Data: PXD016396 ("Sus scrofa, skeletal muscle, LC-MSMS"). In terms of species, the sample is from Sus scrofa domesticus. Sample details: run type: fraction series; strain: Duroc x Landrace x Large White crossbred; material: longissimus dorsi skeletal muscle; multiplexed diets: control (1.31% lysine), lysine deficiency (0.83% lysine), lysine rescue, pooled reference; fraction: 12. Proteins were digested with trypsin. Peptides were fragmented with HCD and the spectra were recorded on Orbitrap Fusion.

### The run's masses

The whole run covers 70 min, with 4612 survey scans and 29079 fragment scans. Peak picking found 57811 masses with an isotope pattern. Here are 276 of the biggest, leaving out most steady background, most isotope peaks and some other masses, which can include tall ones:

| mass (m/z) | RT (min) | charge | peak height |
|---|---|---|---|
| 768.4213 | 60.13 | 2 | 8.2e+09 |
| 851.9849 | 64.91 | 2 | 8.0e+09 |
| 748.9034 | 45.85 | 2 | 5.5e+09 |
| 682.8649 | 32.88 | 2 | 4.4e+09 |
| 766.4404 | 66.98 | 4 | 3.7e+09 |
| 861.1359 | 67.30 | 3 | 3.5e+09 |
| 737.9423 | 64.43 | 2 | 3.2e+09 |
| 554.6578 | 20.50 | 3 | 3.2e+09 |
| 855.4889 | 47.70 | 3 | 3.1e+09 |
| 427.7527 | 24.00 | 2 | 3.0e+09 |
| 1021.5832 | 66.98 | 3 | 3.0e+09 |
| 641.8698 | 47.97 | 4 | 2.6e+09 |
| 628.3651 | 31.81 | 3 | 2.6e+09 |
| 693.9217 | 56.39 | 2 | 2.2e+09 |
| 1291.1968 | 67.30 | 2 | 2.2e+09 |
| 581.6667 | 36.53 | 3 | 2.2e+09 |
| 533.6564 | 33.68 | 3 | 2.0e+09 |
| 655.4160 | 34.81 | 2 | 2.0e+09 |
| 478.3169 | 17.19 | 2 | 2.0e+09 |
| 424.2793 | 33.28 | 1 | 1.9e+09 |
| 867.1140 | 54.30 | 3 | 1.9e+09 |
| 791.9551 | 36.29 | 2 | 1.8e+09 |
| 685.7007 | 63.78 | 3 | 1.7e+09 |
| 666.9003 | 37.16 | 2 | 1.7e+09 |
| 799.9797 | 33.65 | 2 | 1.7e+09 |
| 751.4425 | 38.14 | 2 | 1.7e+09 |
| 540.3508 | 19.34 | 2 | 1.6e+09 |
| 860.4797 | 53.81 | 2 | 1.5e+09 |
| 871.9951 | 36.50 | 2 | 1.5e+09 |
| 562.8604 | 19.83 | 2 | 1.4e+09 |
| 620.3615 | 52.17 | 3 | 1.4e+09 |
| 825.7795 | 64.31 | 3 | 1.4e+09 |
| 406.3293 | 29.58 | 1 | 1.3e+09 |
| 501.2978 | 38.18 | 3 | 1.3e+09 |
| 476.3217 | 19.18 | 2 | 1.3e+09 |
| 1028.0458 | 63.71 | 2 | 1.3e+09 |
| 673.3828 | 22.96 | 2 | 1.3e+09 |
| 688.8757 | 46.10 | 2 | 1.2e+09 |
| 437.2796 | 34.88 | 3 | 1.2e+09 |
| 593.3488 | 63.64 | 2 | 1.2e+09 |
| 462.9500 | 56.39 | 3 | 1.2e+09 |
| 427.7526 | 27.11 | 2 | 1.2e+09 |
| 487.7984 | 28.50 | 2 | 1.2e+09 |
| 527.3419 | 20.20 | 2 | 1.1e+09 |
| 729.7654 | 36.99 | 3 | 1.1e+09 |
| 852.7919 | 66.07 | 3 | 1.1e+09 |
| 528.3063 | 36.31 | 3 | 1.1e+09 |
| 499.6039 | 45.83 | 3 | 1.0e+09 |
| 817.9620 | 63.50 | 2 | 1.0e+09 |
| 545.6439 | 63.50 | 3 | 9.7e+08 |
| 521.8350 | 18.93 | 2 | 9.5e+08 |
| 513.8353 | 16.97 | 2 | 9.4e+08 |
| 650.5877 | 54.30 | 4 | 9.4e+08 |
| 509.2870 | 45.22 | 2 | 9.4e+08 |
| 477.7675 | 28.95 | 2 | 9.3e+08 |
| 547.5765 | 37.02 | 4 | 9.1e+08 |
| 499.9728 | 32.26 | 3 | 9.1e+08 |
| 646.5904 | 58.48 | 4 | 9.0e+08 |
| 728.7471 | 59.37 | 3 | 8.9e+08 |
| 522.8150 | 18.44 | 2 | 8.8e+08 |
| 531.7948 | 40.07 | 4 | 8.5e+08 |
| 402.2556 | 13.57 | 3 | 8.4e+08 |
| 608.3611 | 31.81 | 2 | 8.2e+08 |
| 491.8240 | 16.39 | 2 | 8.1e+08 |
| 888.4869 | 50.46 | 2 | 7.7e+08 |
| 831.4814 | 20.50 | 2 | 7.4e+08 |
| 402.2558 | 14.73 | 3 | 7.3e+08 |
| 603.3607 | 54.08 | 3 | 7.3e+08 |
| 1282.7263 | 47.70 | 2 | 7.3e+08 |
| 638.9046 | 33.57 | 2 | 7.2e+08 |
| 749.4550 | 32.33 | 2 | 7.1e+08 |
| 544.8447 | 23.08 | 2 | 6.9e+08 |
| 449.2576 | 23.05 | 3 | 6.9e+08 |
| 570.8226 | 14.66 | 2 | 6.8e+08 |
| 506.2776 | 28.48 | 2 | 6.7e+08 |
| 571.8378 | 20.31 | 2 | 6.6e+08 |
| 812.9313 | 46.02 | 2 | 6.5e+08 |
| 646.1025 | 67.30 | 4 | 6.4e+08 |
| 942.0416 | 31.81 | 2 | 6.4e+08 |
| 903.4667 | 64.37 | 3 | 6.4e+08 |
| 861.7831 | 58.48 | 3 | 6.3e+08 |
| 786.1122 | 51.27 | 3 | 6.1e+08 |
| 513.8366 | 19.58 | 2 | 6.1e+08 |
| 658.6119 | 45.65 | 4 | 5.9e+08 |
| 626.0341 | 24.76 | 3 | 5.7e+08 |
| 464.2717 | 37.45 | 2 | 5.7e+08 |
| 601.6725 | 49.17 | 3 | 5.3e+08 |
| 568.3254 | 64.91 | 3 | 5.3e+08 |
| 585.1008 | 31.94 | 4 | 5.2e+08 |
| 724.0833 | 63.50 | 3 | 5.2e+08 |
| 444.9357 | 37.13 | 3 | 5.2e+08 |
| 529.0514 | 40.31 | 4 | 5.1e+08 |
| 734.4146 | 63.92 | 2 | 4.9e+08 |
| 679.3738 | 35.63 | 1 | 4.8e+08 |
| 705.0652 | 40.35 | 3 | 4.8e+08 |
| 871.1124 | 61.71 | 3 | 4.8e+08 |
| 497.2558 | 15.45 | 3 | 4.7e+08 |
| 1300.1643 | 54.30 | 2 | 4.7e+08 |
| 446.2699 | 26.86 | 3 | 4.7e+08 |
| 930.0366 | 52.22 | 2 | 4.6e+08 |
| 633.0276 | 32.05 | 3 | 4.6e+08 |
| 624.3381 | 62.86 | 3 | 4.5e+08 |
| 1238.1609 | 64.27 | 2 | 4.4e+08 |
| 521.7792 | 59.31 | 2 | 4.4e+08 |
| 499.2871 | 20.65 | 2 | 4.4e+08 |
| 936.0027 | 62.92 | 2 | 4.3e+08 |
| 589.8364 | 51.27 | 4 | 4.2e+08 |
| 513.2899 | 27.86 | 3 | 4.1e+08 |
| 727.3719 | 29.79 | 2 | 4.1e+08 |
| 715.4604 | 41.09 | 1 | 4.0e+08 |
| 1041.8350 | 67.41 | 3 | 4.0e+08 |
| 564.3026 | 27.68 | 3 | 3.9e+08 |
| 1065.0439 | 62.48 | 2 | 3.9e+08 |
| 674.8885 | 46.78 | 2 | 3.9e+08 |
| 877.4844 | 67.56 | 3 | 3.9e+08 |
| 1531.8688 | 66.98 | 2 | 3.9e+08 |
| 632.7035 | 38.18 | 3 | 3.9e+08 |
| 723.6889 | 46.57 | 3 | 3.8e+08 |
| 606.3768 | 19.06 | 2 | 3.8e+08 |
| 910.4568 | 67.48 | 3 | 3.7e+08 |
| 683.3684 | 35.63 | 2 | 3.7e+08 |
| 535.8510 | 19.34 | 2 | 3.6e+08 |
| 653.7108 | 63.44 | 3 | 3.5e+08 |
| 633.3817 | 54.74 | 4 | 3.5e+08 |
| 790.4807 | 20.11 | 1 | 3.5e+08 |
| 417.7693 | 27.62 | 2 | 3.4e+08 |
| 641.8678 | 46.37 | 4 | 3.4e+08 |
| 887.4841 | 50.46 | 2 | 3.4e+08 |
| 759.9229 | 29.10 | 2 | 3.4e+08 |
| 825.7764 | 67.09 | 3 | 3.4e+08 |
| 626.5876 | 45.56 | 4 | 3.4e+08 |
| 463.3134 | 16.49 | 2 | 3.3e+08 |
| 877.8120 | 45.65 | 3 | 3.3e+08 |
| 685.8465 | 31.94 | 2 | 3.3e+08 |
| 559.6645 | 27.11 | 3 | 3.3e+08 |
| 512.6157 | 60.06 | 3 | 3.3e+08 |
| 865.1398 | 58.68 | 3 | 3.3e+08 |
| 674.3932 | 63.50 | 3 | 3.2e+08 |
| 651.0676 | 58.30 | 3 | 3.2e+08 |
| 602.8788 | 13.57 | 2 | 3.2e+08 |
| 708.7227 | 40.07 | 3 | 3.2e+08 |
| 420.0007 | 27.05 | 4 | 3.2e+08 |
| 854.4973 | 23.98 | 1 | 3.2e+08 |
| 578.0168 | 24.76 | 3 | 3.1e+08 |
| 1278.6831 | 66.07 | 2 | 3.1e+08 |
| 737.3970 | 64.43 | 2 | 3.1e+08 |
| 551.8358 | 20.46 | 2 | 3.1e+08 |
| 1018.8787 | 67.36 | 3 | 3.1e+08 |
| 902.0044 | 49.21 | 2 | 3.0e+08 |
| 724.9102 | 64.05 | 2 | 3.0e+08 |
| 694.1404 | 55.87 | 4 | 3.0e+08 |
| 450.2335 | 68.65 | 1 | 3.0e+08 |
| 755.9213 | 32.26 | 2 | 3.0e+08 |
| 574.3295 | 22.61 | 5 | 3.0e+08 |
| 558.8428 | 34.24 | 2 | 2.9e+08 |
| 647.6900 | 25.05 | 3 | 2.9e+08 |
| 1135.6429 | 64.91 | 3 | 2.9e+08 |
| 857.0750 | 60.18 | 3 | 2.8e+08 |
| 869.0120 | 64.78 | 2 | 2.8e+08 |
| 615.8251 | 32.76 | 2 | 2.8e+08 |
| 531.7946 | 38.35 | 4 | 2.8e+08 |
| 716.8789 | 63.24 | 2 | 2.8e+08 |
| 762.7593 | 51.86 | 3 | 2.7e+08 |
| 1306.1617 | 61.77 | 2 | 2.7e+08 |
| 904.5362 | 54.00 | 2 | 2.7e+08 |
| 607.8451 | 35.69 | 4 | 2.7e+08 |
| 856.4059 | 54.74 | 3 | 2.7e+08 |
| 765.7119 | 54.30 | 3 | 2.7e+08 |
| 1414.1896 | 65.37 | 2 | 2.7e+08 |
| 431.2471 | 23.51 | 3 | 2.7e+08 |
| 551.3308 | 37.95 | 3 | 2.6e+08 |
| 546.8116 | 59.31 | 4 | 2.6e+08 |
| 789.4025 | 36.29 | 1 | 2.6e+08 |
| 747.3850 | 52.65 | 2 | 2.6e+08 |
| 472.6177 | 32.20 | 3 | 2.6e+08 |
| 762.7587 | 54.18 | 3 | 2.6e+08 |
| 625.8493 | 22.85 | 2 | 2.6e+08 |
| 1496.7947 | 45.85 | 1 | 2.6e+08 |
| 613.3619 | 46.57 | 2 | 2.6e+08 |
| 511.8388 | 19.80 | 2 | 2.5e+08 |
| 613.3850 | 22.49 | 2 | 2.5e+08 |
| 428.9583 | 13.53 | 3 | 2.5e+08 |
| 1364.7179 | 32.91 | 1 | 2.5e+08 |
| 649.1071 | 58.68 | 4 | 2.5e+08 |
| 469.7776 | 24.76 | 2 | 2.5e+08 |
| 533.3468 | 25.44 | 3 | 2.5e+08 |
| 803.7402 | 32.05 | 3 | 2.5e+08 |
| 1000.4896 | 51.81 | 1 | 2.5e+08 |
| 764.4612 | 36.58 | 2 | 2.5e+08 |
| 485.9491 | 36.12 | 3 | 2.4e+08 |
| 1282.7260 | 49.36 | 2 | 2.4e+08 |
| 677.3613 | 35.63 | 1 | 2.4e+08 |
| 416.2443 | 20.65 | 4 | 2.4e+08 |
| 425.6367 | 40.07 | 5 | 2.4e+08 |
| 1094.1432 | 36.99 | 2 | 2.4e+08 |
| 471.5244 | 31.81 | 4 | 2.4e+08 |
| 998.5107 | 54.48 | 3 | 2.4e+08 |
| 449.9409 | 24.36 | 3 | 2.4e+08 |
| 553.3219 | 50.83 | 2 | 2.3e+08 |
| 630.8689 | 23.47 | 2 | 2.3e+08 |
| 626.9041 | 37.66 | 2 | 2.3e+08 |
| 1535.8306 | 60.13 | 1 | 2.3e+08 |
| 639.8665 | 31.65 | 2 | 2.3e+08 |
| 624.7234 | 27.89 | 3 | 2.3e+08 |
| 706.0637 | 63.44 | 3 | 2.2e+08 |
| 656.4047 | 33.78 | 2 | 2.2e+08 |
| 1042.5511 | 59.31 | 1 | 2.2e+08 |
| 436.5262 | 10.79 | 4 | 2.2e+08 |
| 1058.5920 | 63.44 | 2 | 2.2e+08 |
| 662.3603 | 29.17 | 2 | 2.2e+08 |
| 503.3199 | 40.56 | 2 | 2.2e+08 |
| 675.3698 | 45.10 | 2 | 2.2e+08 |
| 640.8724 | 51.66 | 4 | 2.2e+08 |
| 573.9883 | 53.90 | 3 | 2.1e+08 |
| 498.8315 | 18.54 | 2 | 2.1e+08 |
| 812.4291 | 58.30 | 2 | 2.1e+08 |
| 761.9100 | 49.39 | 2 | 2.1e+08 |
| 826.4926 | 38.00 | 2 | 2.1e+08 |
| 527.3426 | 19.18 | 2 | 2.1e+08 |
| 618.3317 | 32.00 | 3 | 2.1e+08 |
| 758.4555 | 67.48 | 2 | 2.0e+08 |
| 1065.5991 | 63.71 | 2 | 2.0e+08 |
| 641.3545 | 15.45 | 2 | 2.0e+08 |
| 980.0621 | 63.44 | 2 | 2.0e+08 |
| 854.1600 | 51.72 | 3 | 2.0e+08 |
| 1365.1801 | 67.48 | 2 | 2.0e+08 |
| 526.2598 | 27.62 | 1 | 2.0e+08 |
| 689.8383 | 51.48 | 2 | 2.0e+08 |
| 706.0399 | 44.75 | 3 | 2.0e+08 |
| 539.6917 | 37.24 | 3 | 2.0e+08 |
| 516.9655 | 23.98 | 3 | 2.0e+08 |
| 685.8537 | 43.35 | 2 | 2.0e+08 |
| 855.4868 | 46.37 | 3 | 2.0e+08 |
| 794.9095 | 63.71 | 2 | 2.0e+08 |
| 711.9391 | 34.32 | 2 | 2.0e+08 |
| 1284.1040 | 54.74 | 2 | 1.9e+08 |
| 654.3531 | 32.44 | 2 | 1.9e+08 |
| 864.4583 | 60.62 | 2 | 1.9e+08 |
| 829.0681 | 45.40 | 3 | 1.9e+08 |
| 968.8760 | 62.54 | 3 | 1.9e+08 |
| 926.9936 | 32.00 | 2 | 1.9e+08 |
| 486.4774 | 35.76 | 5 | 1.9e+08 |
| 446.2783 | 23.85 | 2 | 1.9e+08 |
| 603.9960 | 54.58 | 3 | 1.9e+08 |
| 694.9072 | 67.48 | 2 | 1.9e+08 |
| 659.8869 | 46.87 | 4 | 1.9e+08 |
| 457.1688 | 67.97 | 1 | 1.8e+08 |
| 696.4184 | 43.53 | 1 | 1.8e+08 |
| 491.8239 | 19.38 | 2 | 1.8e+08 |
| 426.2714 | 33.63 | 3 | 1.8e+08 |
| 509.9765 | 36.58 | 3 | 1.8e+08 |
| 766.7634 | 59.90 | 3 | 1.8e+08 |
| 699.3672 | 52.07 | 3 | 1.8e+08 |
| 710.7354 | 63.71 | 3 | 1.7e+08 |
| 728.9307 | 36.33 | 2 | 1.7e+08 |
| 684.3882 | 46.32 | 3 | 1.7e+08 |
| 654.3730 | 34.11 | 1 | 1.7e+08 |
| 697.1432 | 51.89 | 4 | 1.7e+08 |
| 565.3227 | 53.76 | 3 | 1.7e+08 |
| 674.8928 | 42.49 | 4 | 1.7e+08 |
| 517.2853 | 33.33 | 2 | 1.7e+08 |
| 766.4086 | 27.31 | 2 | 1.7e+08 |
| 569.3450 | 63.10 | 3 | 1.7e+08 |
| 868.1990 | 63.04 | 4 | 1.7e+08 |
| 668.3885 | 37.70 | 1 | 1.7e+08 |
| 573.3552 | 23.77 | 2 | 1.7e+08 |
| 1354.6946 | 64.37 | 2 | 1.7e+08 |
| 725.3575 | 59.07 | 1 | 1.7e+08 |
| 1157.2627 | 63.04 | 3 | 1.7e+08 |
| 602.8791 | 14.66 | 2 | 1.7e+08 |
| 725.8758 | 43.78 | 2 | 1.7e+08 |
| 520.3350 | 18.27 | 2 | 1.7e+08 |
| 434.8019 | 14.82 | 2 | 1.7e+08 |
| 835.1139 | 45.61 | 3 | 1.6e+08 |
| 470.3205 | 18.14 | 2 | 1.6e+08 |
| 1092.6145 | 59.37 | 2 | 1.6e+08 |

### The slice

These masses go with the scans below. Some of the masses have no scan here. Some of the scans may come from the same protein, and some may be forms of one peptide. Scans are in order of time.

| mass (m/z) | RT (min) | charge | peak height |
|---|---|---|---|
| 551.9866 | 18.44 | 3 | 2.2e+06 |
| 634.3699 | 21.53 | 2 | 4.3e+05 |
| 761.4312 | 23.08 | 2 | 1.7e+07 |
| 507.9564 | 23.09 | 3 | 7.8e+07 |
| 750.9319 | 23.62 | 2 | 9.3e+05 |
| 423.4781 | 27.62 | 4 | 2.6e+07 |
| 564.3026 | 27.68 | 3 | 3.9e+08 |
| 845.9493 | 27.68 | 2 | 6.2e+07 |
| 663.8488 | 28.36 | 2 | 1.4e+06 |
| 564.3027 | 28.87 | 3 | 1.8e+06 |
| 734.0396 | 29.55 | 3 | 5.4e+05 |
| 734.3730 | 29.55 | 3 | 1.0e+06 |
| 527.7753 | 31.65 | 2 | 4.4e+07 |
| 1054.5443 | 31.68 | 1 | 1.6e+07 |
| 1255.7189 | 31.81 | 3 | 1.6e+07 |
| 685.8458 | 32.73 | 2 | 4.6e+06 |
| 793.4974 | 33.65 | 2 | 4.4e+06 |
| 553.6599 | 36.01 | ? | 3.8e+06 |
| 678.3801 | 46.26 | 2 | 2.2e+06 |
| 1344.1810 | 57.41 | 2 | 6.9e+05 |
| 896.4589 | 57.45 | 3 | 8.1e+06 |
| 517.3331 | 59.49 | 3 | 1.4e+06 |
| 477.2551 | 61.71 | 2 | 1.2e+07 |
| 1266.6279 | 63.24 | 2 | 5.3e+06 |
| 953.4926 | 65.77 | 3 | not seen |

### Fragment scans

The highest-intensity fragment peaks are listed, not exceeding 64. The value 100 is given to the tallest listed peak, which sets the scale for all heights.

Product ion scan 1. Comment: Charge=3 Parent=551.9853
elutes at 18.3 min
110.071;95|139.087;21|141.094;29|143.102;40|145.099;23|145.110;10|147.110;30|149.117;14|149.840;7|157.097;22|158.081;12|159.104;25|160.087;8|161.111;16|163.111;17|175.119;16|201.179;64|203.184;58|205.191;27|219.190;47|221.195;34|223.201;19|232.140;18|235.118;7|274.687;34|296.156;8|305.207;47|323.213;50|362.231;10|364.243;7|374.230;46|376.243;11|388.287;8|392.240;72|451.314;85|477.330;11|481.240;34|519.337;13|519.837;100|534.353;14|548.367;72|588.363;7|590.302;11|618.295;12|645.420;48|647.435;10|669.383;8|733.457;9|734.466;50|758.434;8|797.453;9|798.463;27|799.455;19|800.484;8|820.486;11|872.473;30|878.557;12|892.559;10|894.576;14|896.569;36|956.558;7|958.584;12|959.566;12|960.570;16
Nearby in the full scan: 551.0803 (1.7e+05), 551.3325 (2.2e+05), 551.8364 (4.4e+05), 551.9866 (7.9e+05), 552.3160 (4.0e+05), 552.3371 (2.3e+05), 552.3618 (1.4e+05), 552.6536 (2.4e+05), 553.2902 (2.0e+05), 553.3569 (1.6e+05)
Top hit: [iTRAQ8plex]-SPPTANHPPK[iTRAQ8plex] (prob. 99%)
Peaks accounted for: Imm-H at 110.071; y1 at 451.314; y2 at 548.367; b1 at 392.240; y3++ at 323.213; y3 at 645.420; y2++ at 274.687; internal PPTAN at 481.240; b6 at 872.473; internal PPTANH at 618.295; b4-H2O at 669.383; internal PPT at 296.156; b5 at 758.434; a1 at 364.243

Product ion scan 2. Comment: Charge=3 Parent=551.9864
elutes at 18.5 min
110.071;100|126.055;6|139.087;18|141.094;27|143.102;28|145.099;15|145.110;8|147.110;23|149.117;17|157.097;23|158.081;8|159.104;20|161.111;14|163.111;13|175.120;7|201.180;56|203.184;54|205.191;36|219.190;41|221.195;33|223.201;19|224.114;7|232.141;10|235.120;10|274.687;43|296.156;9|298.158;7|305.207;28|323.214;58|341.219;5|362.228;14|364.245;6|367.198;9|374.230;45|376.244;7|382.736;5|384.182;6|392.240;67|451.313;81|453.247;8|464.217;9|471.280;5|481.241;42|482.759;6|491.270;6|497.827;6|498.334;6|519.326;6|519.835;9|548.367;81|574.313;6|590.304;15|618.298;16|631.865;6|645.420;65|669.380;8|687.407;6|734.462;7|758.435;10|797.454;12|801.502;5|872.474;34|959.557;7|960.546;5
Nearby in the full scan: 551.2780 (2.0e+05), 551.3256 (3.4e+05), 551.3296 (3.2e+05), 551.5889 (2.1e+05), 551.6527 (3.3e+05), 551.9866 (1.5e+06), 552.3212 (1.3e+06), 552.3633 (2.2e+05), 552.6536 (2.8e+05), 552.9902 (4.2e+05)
Same precursor as scan 1 and at about the same time. The peaks in common include scan 1's b1, b5, b6, y1, y2, y2++, y3 and y3++.
Top hit: [iTRAQ8plex]-SPPTANHPPK[iTRAQ8plex] (prob. 99%)
Peaks accounted for: Imm-H at 110.071; y2 at 548.367; y1 at 451.313; b1 at 392.240; y3 at 645.420; y3++ at 323.214; y2++ at 274.687; internal PPTAN at 481.241; b6 at 872.474; internal PPTANH at 618.298; b5 at 758.435; internal HP at 235.120; internal PPTA at 367.198; b4-H2O at 669.380; b4 at 687.407; y9++ at 631.865; a1 at 364.245; b2-H2O at 471.280

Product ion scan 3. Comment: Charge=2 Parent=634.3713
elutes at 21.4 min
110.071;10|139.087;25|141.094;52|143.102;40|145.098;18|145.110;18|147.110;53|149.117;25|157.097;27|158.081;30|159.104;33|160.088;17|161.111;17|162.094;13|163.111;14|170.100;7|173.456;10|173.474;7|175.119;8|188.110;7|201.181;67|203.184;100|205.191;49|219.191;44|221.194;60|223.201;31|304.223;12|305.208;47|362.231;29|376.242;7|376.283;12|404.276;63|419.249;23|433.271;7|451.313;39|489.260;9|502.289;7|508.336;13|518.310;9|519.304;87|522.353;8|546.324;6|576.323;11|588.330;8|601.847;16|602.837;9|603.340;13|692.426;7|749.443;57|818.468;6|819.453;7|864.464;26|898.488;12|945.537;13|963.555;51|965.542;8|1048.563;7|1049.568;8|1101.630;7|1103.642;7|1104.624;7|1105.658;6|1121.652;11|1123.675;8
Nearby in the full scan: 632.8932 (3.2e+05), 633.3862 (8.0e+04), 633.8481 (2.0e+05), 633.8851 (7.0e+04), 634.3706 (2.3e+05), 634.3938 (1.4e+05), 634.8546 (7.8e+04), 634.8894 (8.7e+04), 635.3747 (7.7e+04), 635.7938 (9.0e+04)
Top hit: [iTRAQ8plex]-VDGPSGK[iTRAQ8plex] (prob. 98%)
Peaks accounted for: b2 at 519.304; b1 at 404.276; y5 at 749.443; cleaved tag at 305.208; y1 at 451.313; y6 at 864.464; y2 at 508.336; a1 at 376.283; b3 at 576.323; y4 at 692.426

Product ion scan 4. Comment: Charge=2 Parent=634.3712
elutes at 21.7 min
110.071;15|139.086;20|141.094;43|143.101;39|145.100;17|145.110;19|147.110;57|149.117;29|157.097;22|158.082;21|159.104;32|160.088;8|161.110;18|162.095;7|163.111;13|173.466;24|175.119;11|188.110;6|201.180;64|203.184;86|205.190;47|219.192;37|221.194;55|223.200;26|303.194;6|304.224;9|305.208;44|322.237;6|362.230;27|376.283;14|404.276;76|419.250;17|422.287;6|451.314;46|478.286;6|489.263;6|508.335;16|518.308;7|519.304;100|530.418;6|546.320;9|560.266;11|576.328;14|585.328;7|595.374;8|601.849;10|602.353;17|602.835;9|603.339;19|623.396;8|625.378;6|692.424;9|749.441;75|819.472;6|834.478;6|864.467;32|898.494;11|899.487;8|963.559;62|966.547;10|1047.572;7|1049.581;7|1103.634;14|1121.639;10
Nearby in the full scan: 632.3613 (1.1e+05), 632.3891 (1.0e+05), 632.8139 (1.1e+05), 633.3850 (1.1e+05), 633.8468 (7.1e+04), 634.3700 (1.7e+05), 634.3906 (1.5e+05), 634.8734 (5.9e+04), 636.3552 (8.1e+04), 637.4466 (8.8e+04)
Same precursor as scan 3 and at about the same time. Recurring here: scan 3's b1, b2, b3, y1, y2, y4, y5 and y6.
Top hit: [iTRAQ8plex]-VDGPSGK[iTRAQ8plex] (prob. 99%)
Peaks accounted for: b2 at 519.304; b1 at 404.276; y5 at 749.441; y1 at 451.314; cleaved tag at 305.208; y6 at 864.467; y2 at 508.335; b3 at 576.328; a1 at 376.283; y4 at 692.424; y3 at 595.374; parent-H2O++ at 625.378

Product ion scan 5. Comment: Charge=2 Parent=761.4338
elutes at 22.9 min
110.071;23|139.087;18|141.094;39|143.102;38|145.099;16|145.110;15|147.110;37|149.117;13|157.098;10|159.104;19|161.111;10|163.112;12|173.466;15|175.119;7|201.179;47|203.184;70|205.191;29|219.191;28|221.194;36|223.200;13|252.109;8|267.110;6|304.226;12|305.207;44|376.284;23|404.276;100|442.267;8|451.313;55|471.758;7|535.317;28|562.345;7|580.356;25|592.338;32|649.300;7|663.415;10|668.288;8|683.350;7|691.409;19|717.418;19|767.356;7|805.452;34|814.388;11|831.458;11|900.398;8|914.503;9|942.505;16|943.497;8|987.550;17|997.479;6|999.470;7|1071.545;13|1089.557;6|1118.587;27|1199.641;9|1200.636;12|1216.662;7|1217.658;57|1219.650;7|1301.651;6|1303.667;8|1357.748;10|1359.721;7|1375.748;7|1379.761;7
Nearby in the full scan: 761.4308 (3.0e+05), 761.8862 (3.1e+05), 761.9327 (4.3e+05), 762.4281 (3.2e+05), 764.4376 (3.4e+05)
Top hit: [iTRAQ8plex]-VMGVNHEK[iTRAQ8plex] (prob. 99%)
Peaks accounted for: b1 at 404.276; y1 at 451.313; b5 at 805.452; b3 at 592.338; b2 at 535.317; y7 at 1118.587; y2 at 580.356; Imm-H at 110.071; a1 at 376.284; y3 at 717.418; b4 at 691.409; y6 at 987.550; b6 at 942.505; b7 at 1071.545; y4 at 831.458; a4 at 663.415; y2-H2O at 562.345; b6++ at 471.758

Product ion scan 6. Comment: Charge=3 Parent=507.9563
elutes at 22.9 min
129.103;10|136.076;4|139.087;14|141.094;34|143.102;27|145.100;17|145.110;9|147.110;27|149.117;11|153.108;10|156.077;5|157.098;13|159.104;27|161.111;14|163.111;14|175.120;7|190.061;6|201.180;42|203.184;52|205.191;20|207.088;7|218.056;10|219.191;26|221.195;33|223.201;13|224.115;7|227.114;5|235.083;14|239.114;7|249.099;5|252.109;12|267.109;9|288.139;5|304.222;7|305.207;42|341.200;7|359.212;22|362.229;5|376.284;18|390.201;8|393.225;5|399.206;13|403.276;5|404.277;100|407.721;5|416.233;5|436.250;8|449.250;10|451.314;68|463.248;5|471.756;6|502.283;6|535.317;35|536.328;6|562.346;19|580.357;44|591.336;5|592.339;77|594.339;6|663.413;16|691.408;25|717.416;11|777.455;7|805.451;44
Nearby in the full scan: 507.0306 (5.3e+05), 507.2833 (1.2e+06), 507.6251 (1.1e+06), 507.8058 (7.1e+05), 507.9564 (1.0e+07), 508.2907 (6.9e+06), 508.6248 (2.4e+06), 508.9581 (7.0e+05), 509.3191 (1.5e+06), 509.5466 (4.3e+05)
Same neutral mass as scan 5, in a different charge state and at about the same time. The peaks in common include that scan's b2, b3, b4, b5, b6++, y1, y2 and y3.
Top hit: [iTRAQ8plex]-VMGVNHEK[iTRAQ8plex] (prob. 99%)
Peaks accounted for: b1 at 404.277; b3 at 592.339; y1 at 451.314; b5 at 805.451; y2 at 580.357; b2 at 535.317; b4 at 691.408; y3++ at 359.212; y2-H2O at 562.346; a1 at 376.284; a4 at 663.413; internal GV at 157.098; internal NH at 252.109; y3 at 717.416; internal GV-CO at 129.103; internal HE at 267.109; a5 at 777.455; internal NH-CO at 224.115; internal HE-CO at 239.114; parent-NH3+++ at 502.283; b6++ at 471.756; y4-NH3++ at 407.721; b6-NH3++ at 463.248; y4++ at 416.233

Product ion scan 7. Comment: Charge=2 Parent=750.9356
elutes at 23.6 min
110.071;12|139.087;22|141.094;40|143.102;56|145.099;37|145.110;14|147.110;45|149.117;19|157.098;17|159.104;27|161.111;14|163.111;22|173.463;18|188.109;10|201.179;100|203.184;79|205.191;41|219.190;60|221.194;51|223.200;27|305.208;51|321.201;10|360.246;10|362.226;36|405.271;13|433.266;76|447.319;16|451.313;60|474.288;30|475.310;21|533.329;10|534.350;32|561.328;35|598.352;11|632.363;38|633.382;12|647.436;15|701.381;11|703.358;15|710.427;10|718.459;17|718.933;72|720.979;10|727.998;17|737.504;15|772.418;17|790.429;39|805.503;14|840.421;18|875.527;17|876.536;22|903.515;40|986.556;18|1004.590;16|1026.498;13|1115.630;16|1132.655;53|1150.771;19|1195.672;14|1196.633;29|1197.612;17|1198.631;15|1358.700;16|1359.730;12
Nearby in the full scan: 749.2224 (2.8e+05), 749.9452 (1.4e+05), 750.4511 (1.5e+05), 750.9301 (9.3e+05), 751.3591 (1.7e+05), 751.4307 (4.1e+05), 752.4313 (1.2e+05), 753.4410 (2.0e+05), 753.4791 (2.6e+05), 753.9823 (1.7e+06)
Top hit: [iTRAQ8plex]-QQASAIM[Oxidation]K[iTRAQ8plex] (prob. 99%)
Peaks accounted for: b1 at 433.266; parent-CH4SO++ at 718.933; y1 at 451.313; b6 at 903.515; b5 at 790.429; b3 at 632.363; b2 at 561.328; y2-CH4SO at 534.350; y6-CH4SO at 876.536; b7-CH4SO at 986.556; b5-H2O at 772.418; y3-CH4SO at 647.436; y5-CH4SO at 805.503; a1 at 405.271; y2 at 598.352; b4-H2O at 701.381; a2 at 533.329

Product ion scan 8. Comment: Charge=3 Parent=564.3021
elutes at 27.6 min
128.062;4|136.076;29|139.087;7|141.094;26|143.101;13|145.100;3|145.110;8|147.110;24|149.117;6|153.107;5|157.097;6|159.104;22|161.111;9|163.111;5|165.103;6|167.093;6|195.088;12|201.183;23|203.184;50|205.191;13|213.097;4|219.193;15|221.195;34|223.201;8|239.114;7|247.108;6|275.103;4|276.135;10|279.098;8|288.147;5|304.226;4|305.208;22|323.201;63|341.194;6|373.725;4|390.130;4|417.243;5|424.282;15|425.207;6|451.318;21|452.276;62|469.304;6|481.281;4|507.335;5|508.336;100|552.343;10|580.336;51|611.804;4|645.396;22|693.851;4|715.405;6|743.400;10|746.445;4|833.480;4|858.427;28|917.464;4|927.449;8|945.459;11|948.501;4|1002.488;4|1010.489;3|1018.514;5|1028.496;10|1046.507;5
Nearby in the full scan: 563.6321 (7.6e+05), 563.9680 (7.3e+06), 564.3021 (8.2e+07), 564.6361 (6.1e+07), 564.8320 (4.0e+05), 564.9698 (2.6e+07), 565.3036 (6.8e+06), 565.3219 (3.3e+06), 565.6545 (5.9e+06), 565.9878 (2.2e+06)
Top hit: [iTRAQ8plex]-FQYDSTHGK[iTRAQ8plex] (prob. 99%)
Peaks accounted for: y2 at 508.336; y3++ at 323.201; b1 at 452.276; b2 at 580.336; Imm-Y at 136.076; b4 at 858.427; y3 at 645.396; y1 at 451.318; a1 at 424.282; internal HG at 195.088; b5 at 945.459; b3 at 743.400; b6-H2O at 1028.496; a2 at 552.343; internal YD at 279.098; b5-H2O at 927.449; internal TH at 239.114; internal HG-CO at 167.093; a3 at 715.405; b6 at 1046.507; y5++ at 417.243; a6 at 1018.514; y4++ at 373.725; y4 at 746.445; y5 at 833.480; a5 at 917.464; y6 at 948.501

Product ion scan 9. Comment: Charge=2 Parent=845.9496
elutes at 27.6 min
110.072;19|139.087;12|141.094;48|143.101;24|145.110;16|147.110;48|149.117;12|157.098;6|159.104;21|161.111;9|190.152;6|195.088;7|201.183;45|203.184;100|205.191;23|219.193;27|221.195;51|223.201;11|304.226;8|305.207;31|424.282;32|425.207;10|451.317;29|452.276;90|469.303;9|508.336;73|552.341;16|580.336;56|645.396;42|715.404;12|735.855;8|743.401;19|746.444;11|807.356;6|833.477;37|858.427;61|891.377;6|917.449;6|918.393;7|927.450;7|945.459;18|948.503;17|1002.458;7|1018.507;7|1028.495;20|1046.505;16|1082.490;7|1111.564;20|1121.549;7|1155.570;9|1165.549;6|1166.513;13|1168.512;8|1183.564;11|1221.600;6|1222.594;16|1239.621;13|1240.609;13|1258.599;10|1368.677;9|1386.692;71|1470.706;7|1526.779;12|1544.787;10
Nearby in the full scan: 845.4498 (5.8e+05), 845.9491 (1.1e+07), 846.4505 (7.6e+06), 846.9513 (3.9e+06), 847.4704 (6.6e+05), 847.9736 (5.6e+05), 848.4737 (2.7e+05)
The same neutral mass as scan 8, in a different charge state and at about the same time. Recurring here: that scan's b5, b6, y1, y2, y3, y4, y5 and y6.
Top hit: [iTRAQ8plex]-FQYDSTHGK[iTRAQ8plex] (prob. 99%)
Peaks accounted for: b1 at 452.276; y2 at 508.336; b4 at 858.427; b2 at 580.336; y3 at 645.396; y5 at 833.477; a1 at 424.282; y1 at 451.317; b6-H2O at 1028.495; y7 at 1111.564; b3 at 743.401; Imm-H at 110.072; b5 at 945.459; y6 at 948.503; b6 at 1046.505; a2 at 552.341; y8 at 1239.621; a3 at 715.404; y4 at 746.444; b7 at 1183.564; a7 at 1155.570; b5-H2O at 927.450; a6 at 1018.507; internal HG at 195.088; b7-H2O at 1165.549

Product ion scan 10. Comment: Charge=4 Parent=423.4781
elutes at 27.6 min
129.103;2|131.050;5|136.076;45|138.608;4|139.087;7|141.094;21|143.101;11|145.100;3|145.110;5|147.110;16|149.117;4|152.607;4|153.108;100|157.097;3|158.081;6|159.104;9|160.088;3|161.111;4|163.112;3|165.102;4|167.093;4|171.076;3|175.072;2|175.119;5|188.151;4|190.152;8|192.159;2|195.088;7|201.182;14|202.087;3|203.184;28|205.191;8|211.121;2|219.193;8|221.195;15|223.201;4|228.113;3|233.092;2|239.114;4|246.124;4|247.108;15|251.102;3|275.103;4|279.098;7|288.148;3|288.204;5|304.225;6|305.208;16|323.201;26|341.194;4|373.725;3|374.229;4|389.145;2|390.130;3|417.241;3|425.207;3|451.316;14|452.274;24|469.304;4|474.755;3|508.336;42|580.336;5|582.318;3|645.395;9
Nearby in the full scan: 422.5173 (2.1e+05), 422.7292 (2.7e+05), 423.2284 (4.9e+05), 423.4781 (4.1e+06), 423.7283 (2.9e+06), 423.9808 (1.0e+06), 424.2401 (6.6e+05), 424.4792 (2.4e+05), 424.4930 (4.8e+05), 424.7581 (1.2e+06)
The same neutral mass as scan 8, in a different charge state and at about the same time. The peaks in common include that scan's b1, b2, y1, y2, y3, y3++, y4++ and y5++.
Top hit: [iTRAQ8plex]-FQYDSTHGK[iTRAQ8plex] (prob. 99%)
Peaks accounted for: Imm-Y at 136.076; y2 at 508.336; y3++ at 323.201; b1 at 452.274; y1 at 451.316; y3 at 645.395; b2 at 580.336; y6++ at 474.755; y4++ at 373.725; y5++ at 417.241

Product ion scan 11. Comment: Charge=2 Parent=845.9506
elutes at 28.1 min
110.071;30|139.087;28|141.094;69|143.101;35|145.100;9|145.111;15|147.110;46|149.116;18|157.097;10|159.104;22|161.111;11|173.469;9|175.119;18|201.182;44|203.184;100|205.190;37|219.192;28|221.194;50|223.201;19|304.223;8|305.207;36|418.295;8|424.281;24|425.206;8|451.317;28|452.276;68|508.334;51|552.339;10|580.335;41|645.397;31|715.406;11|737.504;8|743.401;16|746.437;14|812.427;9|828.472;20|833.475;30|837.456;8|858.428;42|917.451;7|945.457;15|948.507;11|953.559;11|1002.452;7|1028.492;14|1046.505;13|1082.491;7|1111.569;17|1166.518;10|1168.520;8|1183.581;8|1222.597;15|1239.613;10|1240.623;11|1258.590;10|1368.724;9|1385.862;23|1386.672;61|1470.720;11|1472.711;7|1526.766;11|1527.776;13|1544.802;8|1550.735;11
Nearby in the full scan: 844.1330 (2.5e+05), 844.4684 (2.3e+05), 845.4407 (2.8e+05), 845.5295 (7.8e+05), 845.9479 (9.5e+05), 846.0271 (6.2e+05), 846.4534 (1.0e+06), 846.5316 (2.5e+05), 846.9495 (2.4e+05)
Same precursor as scan 9 and at about the same time. The peaks in common include scan 9's y1, y2, y3, y4, y5, y6, y7 and y8.
Top hit: [iTRAQ8plex]-FQYDSTHGK[iTRAQ8plex] (prob. 99%)
Peaks accounted for: b1 at 452.276; y2 at 508.334; b4 at 858.428; b2 at 580.335; y3 at 645.397; y5 at 833.475; Imm-H at 110.071; y1 at 451.317; a1 at 424.281; y7 at 1111.569; b3 at 743.401; b8-H2O at 1222.597; b5 at 945.457; y4 at 746.437; b6-H2O at 1028.492; b6 at 1046.505; y6 at 948.507; y8 M+1 at 1240.623; a3 at 715.406; y8 at 1239.613; a2 at 552.339; b7 at 1183.581

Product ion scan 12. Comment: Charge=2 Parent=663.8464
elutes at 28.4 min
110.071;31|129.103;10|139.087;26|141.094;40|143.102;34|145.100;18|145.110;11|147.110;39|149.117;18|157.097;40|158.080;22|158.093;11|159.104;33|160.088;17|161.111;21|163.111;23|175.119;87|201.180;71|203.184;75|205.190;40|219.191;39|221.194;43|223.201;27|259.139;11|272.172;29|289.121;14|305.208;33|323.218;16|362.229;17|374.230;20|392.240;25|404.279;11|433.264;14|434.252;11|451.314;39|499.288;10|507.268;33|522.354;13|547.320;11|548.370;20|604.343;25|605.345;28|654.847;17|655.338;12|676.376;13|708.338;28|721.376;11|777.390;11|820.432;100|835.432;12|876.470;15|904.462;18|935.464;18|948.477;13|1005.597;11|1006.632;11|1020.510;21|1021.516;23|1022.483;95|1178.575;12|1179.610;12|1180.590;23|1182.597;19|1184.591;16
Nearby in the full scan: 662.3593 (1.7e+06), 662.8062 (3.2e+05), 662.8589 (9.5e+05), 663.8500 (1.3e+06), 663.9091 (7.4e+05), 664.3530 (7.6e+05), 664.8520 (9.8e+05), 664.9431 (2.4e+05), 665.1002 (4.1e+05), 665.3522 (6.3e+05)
Top hit: [iTRAQ8plex]-SDGSGPVFTR (prob. 99%)
Peaks accounted for: y8 at 820.432; y1 at 175.119; b2 at 507.268; b5 at 708.338; b1 at 392.240; b7 at 904.462; y9 at 935.464; parent-H2O++ at 654.847; a7 at 876.470; y6 at 676.376; parent-NH3++ at 655.338; y2-NH3 at 259.139; y1-NH3 at 158.093

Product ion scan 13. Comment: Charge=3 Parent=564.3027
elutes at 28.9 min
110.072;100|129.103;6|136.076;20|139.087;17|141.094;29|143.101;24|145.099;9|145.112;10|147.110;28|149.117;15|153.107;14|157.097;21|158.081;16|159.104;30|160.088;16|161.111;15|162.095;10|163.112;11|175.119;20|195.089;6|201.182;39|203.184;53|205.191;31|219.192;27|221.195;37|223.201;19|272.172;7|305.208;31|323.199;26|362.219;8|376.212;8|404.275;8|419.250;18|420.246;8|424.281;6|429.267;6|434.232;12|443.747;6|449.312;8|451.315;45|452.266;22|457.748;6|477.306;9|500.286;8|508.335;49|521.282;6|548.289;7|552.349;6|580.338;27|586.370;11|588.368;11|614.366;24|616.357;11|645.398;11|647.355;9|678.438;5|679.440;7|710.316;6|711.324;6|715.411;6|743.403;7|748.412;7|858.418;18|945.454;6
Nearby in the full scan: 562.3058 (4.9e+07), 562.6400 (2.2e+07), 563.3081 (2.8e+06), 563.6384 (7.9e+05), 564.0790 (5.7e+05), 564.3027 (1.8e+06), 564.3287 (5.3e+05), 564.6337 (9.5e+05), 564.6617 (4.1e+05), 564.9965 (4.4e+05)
Same neutral mass as scan 11, in a different charge state. Shared peaks include that scan's b2, b3, b4, b5, y1, y2 and y3.
Top hit: [iTRAQ8plex]-FQYDSTHGK[iTRAQ8plex] (prob. 99%)
Peaks accounted for: Imm-H at 110.072; y2 at 508.335; y1 at 451.315; cleaved tag at 305.208; b2 at 580.338; y3++ at 323.199; Imm-Y at 136.076; b4 at 858.418; y3 at 645.398; b3 at 743.403; b5 at 945.454; a2 at 552.349; a1 at 424.281; a3 at 715.411

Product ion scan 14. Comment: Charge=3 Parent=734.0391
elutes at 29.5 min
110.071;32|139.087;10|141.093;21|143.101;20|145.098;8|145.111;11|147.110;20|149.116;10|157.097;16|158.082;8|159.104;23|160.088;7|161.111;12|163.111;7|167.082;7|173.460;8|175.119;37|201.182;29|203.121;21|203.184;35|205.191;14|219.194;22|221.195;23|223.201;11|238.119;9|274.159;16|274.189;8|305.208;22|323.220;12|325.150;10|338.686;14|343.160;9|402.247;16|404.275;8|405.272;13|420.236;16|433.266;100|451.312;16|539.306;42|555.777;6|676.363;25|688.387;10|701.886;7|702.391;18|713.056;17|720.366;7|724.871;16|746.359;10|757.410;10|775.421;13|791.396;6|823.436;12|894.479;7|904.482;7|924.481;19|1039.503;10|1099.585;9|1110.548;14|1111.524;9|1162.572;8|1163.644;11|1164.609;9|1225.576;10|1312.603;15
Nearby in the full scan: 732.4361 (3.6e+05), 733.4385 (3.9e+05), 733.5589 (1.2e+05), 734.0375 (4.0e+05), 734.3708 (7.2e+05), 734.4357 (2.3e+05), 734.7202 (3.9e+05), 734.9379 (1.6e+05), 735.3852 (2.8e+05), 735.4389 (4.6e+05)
Top hit: [iTRAQ8plex]-QPSASLSDADTFHHQVR (prob. 99%)
Peaks accounted for: b1 at 433.266; y4 at 539.306; y1 at 175.119; Imm-H at 110.071; y5 at 676.363; y7 at 924.481; y3 at 402.247; y11 at 1312.603; y5++ at 338.686; y9 at 1110.548; b5 at 775.421; a1 at 405.272; y6 at 823.436; b5-H2O at 757.410; y8 at 1039.503; b4 at 688.387; y10 at 1225.576; internal PSAS at 343.160; y2 at 274.189; y9++ at 555.777

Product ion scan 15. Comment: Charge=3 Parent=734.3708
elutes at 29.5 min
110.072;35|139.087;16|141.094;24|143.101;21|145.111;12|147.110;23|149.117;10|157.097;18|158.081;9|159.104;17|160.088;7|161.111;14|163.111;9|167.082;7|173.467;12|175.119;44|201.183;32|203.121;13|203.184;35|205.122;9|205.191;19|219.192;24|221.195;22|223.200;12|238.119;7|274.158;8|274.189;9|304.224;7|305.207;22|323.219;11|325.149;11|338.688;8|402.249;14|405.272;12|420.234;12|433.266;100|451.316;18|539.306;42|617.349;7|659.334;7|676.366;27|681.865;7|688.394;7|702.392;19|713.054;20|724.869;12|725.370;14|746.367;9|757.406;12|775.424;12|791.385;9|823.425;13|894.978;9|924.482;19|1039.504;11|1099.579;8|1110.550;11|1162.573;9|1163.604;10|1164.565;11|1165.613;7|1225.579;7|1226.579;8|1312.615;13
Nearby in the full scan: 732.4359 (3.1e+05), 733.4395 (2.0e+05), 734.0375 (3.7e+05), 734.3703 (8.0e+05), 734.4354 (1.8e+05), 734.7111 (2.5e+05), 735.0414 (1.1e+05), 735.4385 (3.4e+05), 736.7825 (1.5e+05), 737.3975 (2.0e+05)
Top hit: [iTRAQ8plex]-QPSASLSDADTFHHQVR at M+1 (prob. 99%)
Peaks accounted for: b1 at 433.266; y1 at 175.119; y4 at 539.306; Imm-H at 110.072; y5 at 676.366; y7 at 924.482; y3 at 402.249; y11 at 1312.615; y6 at 823.425; b5 at 775.424; b5-H2O at 757.406; a1 at 405.272; y9 at 1110.550; y8 at 1039.504; y2 at 274.189; y5++ at 338.688; y10 M+1 at 1226.579; b4 at 688.394; b3 at 617.349; y5-NH3 at 659.334; y10 at 1225.579

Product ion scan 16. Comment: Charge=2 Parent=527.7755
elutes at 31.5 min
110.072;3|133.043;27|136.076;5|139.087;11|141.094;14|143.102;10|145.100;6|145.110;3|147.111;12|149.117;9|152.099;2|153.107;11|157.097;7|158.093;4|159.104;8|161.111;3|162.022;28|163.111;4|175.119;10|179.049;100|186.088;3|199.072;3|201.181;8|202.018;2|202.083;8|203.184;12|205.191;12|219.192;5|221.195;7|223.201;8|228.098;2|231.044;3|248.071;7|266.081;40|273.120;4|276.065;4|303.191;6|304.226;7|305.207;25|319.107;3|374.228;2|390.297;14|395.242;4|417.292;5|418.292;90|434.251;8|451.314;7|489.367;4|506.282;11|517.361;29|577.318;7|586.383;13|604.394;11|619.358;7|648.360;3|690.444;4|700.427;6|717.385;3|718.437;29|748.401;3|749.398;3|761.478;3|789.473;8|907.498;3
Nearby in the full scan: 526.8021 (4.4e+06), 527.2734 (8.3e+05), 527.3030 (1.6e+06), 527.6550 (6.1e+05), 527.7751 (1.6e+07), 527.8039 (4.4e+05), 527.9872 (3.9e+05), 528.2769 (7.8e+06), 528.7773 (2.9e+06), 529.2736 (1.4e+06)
Top hit: [iTRAQ8plex]-IVSNASC[Carbamidomethyl] (prob. 99%)
Peaks accounted for: y1 at 179.049; b1 at 418.292; y2 at 266.081; b2 at 517.361; b4 at 718.437; Imm-C(cam) at 133.043; a1 at 390.297; b3-H2O at 586.383; b3 at 604.394; b5 at 789.473; internal SN at 202.083; y2-H2O at 248.071; b4-H2O at 700.427; internal SNA at 273.120; a2 at 489.367; internal NA-CO at 158.093; a4 at 690.444; y3-H2O at 319.107; a5 at 761.478; internal NA at 186.088

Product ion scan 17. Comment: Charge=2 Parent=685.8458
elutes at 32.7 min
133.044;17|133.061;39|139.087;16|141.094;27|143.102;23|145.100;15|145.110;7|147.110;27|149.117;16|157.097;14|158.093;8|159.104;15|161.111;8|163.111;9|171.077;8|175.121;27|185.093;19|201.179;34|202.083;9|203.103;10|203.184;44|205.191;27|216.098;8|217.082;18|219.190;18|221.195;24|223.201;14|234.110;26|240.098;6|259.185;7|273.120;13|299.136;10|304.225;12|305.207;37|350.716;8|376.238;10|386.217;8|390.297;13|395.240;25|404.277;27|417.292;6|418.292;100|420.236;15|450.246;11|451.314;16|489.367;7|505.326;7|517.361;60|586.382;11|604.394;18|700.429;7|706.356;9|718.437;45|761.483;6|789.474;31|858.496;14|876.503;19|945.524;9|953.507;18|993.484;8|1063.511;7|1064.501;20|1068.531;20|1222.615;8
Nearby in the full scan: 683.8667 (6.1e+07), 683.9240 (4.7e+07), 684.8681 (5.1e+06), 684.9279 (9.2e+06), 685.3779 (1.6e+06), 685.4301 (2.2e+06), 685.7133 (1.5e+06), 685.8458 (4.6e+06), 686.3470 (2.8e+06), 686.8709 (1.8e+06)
Compared with scan 16, this peptide measures about 316.14 Da heavier. The peaks in common include scan 16's b1, b2, b3, b4 and b5.
Top hit: [iTRAQ8plex]-IVSNASC[Carbamidomethyl]TTN (prob. 99%)
Peaks accounted for: b1 at 418.292; b2 at 517.361; b4 at 718.437; y1 at 133.061; b5 at 789.474; y2 at 234.110; b6 at 876.503; y2-NH3 at 217.082; b3 at 604.394; Imm-C(cam) at 133.044; b6-H2O at 858.496; a1 at 390.297; internal SNA at 273.120; b3-H2O at 586.382; y2-H2O at 216.098; a2 at 489.367; b4-H2O at 700.429; a5 at 761.483

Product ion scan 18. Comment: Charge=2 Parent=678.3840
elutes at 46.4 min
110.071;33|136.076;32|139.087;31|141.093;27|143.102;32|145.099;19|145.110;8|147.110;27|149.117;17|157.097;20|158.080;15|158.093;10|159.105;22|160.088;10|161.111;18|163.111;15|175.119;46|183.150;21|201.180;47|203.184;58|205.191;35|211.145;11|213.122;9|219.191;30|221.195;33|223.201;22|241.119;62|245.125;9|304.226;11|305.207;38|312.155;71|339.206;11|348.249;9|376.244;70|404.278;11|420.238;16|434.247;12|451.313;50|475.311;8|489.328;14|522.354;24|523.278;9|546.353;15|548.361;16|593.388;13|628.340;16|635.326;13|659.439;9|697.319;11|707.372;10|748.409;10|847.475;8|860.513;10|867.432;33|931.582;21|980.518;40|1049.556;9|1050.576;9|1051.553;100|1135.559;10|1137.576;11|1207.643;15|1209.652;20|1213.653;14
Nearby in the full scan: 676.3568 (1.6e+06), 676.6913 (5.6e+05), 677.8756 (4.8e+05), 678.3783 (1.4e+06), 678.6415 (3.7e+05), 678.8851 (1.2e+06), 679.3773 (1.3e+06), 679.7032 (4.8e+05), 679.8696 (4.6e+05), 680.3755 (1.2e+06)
Top hit: [iTRAQ8plex]-ALGLSNFSSR (prob. 99%)
Peaks accounted for: b1 at 376.244; y1 at 175.119; y9 at 980.518; y8 at 867.432; b3 at 546.353; b2 at 489.328; y6 at 697.319; y1-NH3 at 158.093; b6 at 860.513; a1 at 348.249; b4 at 659.439; y2-NH3 at 245.125

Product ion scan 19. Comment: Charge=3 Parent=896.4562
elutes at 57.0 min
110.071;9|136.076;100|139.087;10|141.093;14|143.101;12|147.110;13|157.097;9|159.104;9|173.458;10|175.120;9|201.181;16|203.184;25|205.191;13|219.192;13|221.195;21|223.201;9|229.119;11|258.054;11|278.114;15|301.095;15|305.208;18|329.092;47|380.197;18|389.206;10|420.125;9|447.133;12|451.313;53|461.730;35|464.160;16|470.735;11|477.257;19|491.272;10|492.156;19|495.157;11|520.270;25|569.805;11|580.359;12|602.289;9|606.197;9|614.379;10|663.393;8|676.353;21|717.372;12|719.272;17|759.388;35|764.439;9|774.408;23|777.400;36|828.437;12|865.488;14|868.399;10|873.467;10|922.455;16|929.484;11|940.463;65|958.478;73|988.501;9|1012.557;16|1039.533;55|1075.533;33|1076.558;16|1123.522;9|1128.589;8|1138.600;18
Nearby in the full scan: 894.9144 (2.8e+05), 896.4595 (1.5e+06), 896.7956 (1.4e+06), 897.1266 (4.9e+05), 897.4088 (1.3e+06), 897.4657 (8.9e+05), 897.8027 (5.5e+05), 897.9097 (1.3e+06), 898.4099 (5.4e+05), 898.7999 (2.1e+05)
Top hit: [iTRAQ8plex]-GDAGATYVVESTGVFTTM[Oxidation]EK[iTRAQ8plex] (prob. 99%)
Peaks accounted for: Imm-Y at 136.076; b7 at 940.463; b8 at 1039.533; y1 at 451.313; b6 at 777.400; b6-H2O at 759.388; b5 at 676.353; b2 at 477.257; b9 at 1138.600; y6 at 1076.558; y6-CH4SO at 1012.557; b7-H2O at 922.455; y5-CH4SO at 865.488; y4 at 828.437; y2 at 580.359; y5 at 929.484; y4-CH4SO at 764.439; y3-CH4SO at 663.393

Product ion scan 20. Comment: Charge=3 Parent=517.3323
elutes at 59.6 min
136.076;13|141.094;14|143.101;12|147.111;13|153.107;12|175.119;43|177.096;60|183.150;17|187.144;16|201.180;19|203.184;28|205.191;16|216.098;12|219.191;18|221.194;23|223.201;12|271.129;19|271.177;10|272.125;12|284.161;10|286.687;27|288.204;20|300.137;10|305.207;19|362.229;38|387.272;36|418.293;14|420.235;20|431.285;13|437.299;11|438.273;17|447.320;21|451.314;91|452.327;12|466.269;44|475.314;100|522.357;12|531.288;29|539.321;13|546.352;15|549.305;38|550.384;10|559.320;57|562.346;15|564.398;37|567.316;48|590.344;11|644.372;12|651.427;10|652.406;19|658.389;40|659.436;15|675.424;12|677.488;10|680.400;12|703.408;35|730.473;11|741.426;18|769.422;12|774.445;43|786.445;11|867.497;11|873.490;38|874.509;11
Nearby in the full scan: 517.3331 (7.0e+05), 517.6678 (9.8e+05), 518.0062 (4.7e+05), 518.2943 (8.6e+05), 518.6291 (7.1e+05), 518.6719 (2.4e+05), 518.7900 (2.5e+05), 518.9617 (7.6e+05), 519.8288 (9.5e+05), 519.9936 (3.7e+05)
Top hit: [iTRAQ8plex]-GIPMAVLLK[iTRAQ8plex] (prob. 95%)
Peaks accounted for: b2 at 475.314; y1 at 451.314; b5 at 774.445; b1 at 362.229; y2 at 564.398; b4 at 703.408; a2 at 447.320; internal PMA at 300.137; y3 at 677.488

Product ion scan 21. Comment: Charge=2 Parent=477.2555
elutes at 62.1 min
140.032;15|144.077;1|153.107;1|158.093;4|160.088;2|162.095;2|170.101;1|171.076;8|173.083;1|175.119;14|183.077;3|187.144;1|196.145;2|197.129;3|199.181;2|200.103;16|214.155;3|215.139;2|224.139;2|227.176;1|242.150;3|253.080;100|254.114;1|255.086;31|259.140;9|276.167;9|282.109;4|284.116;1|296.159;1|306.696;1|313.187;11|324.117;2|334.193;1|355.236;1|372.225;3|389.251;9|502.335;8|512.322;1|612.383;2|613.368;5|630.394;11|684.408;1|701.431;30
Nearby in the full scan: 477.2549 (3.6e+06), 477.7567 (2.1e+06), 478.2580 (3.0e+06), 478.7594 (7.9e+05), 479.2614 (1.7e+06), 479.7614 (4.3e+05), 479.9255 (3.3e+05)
Top hit: unidentified

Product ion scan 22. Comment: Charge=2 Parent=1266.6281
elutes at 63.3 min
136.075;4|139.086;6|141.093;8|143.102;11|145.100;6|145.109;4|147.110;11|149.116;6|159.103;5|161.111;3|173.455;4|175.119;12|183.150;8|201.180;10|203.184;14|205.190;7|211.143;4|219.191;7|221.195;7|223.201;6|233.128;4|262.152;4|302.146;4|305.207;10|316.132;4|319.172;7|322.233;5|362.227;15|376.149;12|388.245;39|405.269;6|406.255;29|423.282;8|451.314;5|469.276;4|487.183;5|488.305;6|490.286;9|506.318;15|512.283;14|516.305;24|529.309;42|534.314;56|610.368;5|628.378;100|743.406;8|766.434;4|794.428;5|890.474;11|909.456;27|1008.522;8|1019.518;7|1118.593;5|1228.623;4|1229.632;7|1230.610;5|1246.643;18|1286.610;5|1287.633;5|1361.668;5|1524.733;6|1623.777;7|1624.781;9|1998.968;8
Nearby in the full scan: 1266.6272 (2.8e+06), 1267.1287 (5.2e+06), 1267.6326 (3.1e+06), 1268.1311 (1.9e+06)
Top hit: [iTRAQ8plex]-TQPYDVYDQVEFDVPIGSR (prob. 99%)
Peaks accounted for: y6 at 628.378; b2 at 534.314; y5 at 529.309; b1 at 406.255; b5 at 909.456; b2-H2O at 516.305; y11 at 1246.643; a2 at 506.318; y5-NH3 at 512.283; internal PYD at 376.149; y1 at 175.119; y8 at 890.474; b11-H2O at 1624.781; y7 at 743.406; internal PI-CO at 183.150; y17 at 1998.968; b6 at 1008.522; y9 at 1019.518; y11-NH3 at 1229.632; y3 at 319.172; y13 at 1524.733; b4 at 794.428; y12 at 1361.668; y6-H2O at 610.368; b8 at 1286.610; y10 at 1118.593; y3-NH3 at 302.146; internal PI at 211.143; Imm-Y at 136.075; y11-H2O at 1228.623; y2 at 262.152

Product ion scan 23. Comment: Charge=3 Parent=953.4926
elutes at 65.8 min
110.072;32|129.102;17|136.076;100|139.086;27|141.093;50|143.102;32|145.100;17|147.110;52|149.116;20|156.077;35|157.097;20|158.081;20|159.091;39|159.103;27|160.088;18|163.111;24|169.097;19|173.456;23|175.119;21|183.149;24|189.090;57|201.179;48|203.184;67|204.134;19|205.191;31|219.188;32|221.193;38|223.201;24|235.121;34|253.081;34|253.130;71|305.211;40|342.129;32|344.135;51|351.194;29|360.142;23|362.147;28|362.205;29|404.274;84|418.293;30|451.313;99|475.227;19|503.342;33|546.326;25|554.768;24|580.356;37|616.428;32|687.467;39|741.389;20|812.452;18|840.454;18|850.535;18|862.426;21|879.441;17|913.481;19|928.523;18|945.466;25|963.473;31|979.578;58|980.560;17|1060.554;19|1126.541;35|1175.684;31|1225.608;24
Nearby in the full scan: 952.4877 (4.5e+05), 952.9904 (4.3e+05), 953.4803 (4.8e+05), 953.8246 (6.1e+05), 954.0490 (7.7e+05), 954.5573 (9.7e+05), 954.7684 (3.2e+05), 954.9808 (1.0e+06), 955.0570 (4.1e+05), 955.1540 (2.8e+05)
Top hit: [iTRAQ8plex]-WGDAGATYVVESTGVFTTMEK[iTRAQ8plex] at M+1 (prob. 90%)
Peaks accounted for: Imm-Y at 136.076; y1 at 451.313; cleaved tag at 305.211; Imm-W at 159.091; y2 at 580.356; b8 at 1126.541; b7 at 963.473; internal YVV at 362.205; b7-H2O at 945.466; b9 at 1225.608; b6 at 862.426; y5 at 913.481; y6 at 1060.554

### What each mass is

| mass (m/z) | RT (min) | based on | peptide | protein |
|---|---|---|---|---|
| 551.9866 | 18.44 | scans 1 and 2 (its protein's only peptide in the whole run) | [iTRAQ8plex]-SPPTANHPPK[iTRAQ8plex] | RCSD1 (rests on one peptide) |
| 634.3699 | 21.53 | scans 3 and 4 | [iTRAQ8plex]-VDGPSGK[iTRAQ8plex] | GAPDH |
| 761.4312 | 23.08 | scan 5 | [iTRAQ8plex]-VMGVNHEK[iTRAQ8plex] | GAPDH |
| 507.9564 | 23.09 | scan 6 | [iTRAQ8plex]-VMGVNHEK[iTRAQ8plex] | GAPDH |
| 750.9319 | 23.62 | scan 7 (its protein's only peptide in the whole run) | [iTRAQ8plex]-QQASAIM[Oxidation]K[iTRAQ8plex] | Myozenin 2 (A0A4X1V397) (rests on one peptide) |
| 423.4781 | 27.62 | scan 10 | [iTRAQ8plex]-FQYDSTHGK[iTRAQ8plex] | GAPDH |
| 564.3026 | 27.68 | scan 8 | [iTRAQ8plex]-FQYDSTHGK[iTRAQ8plex] | GAPDH |
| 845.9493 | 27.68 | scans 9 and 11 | [iTRAQ8plex]-FQYDSTHGK[iTRAQ8plex] | GAPDH |
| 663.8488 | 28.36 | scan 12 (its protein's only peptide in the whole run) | [iTRAQ8plex]-SDGSGPVFTR | ACSF3 (rests on one peptide) |
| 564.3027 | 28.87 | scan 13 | [iTRAQ8plex]-FQYDSTHGK[iTRAQ8plex] | GAPDH |
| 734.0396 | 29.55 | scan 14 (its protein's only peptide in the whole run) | [iTRAQ8plex]-QPSASLSDADTFHHQVR | LEM domain-containing protein (A0A8D0N109) (rests on one peptide) |
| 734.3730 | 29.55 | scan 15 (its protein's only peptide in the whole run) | [iTRAQ8plex]-QPSASLSDADTFHHQVR at M+1 | LEM domain-containing protein (A0A8D0N109) (rests on one peptide) |
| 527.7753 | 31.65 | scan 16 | [iTRAQ8plex]-IVSNASC[Carbamidomethyl] | GAPDH |
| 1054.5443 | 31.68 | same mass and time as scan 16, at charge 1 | [iTRAQ8plex]-IVSNASC[Carbamidomethyl] | GAPDH |
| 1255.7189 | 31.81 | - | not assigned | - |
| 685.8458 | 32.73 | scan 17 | [iTRAQ8plex]-IVSNASC[Carbamidomethyl]TTN | GAPDH |
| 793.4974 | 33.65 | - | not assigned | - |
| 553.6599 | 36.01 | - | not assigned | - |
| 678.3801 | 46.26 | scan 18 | [iTRAQ8plex]-ALGLSNFSSR | AKR1A1 |
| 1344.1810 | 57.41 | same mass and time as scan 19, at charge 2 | [iTRAQ8plex]-GDAGATYVVESTGVFTTM[Oxidation]EK[iTRAQ8plex] | GAPDH |
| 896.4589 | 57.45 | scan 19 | [iTRAQ8plex]-GDAGATYVVESTGVFTTM[Oxidation]EK[iTRAQ8plex] | GAPDH |
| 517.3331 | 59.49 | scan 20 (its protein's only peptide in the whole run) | [iTRAQ8plex]-GIPMAVLLK[iTRAQ8plex] | Proteasome assembly chaperone 2 (A0A480JBX5) (rests on one peptide) |
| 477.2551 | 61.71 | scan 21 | not assigned | - |
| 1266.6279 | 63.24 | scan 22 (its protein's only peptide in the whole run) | [iTRAQ8plex]-TQPYDVYDQVEFDVPIGSR | NADH dehydrogenase [ubiquinone] iron-sulfur protein 2, mitochondrial (A0A480XQH6) (rests on one peptide) |
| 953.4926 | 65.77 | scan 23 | [iTRAQ8plex]-WGDAGATYVVESTGVFTTMEK[iTRAQ8plex] at M+1 | GAPDH |

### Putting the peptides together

- Scans 3, 4, 5, 6, 8, 9, 10, 11, 13, 16, 17, 19 and 23: 7 peptides of Glyceraldehyde-3-phosphate dehydrogenase (GAPDH, P00355). These scans cover residues 45-53, 85-105, 130-137, 144-153 and 186-192 of its 333 residues.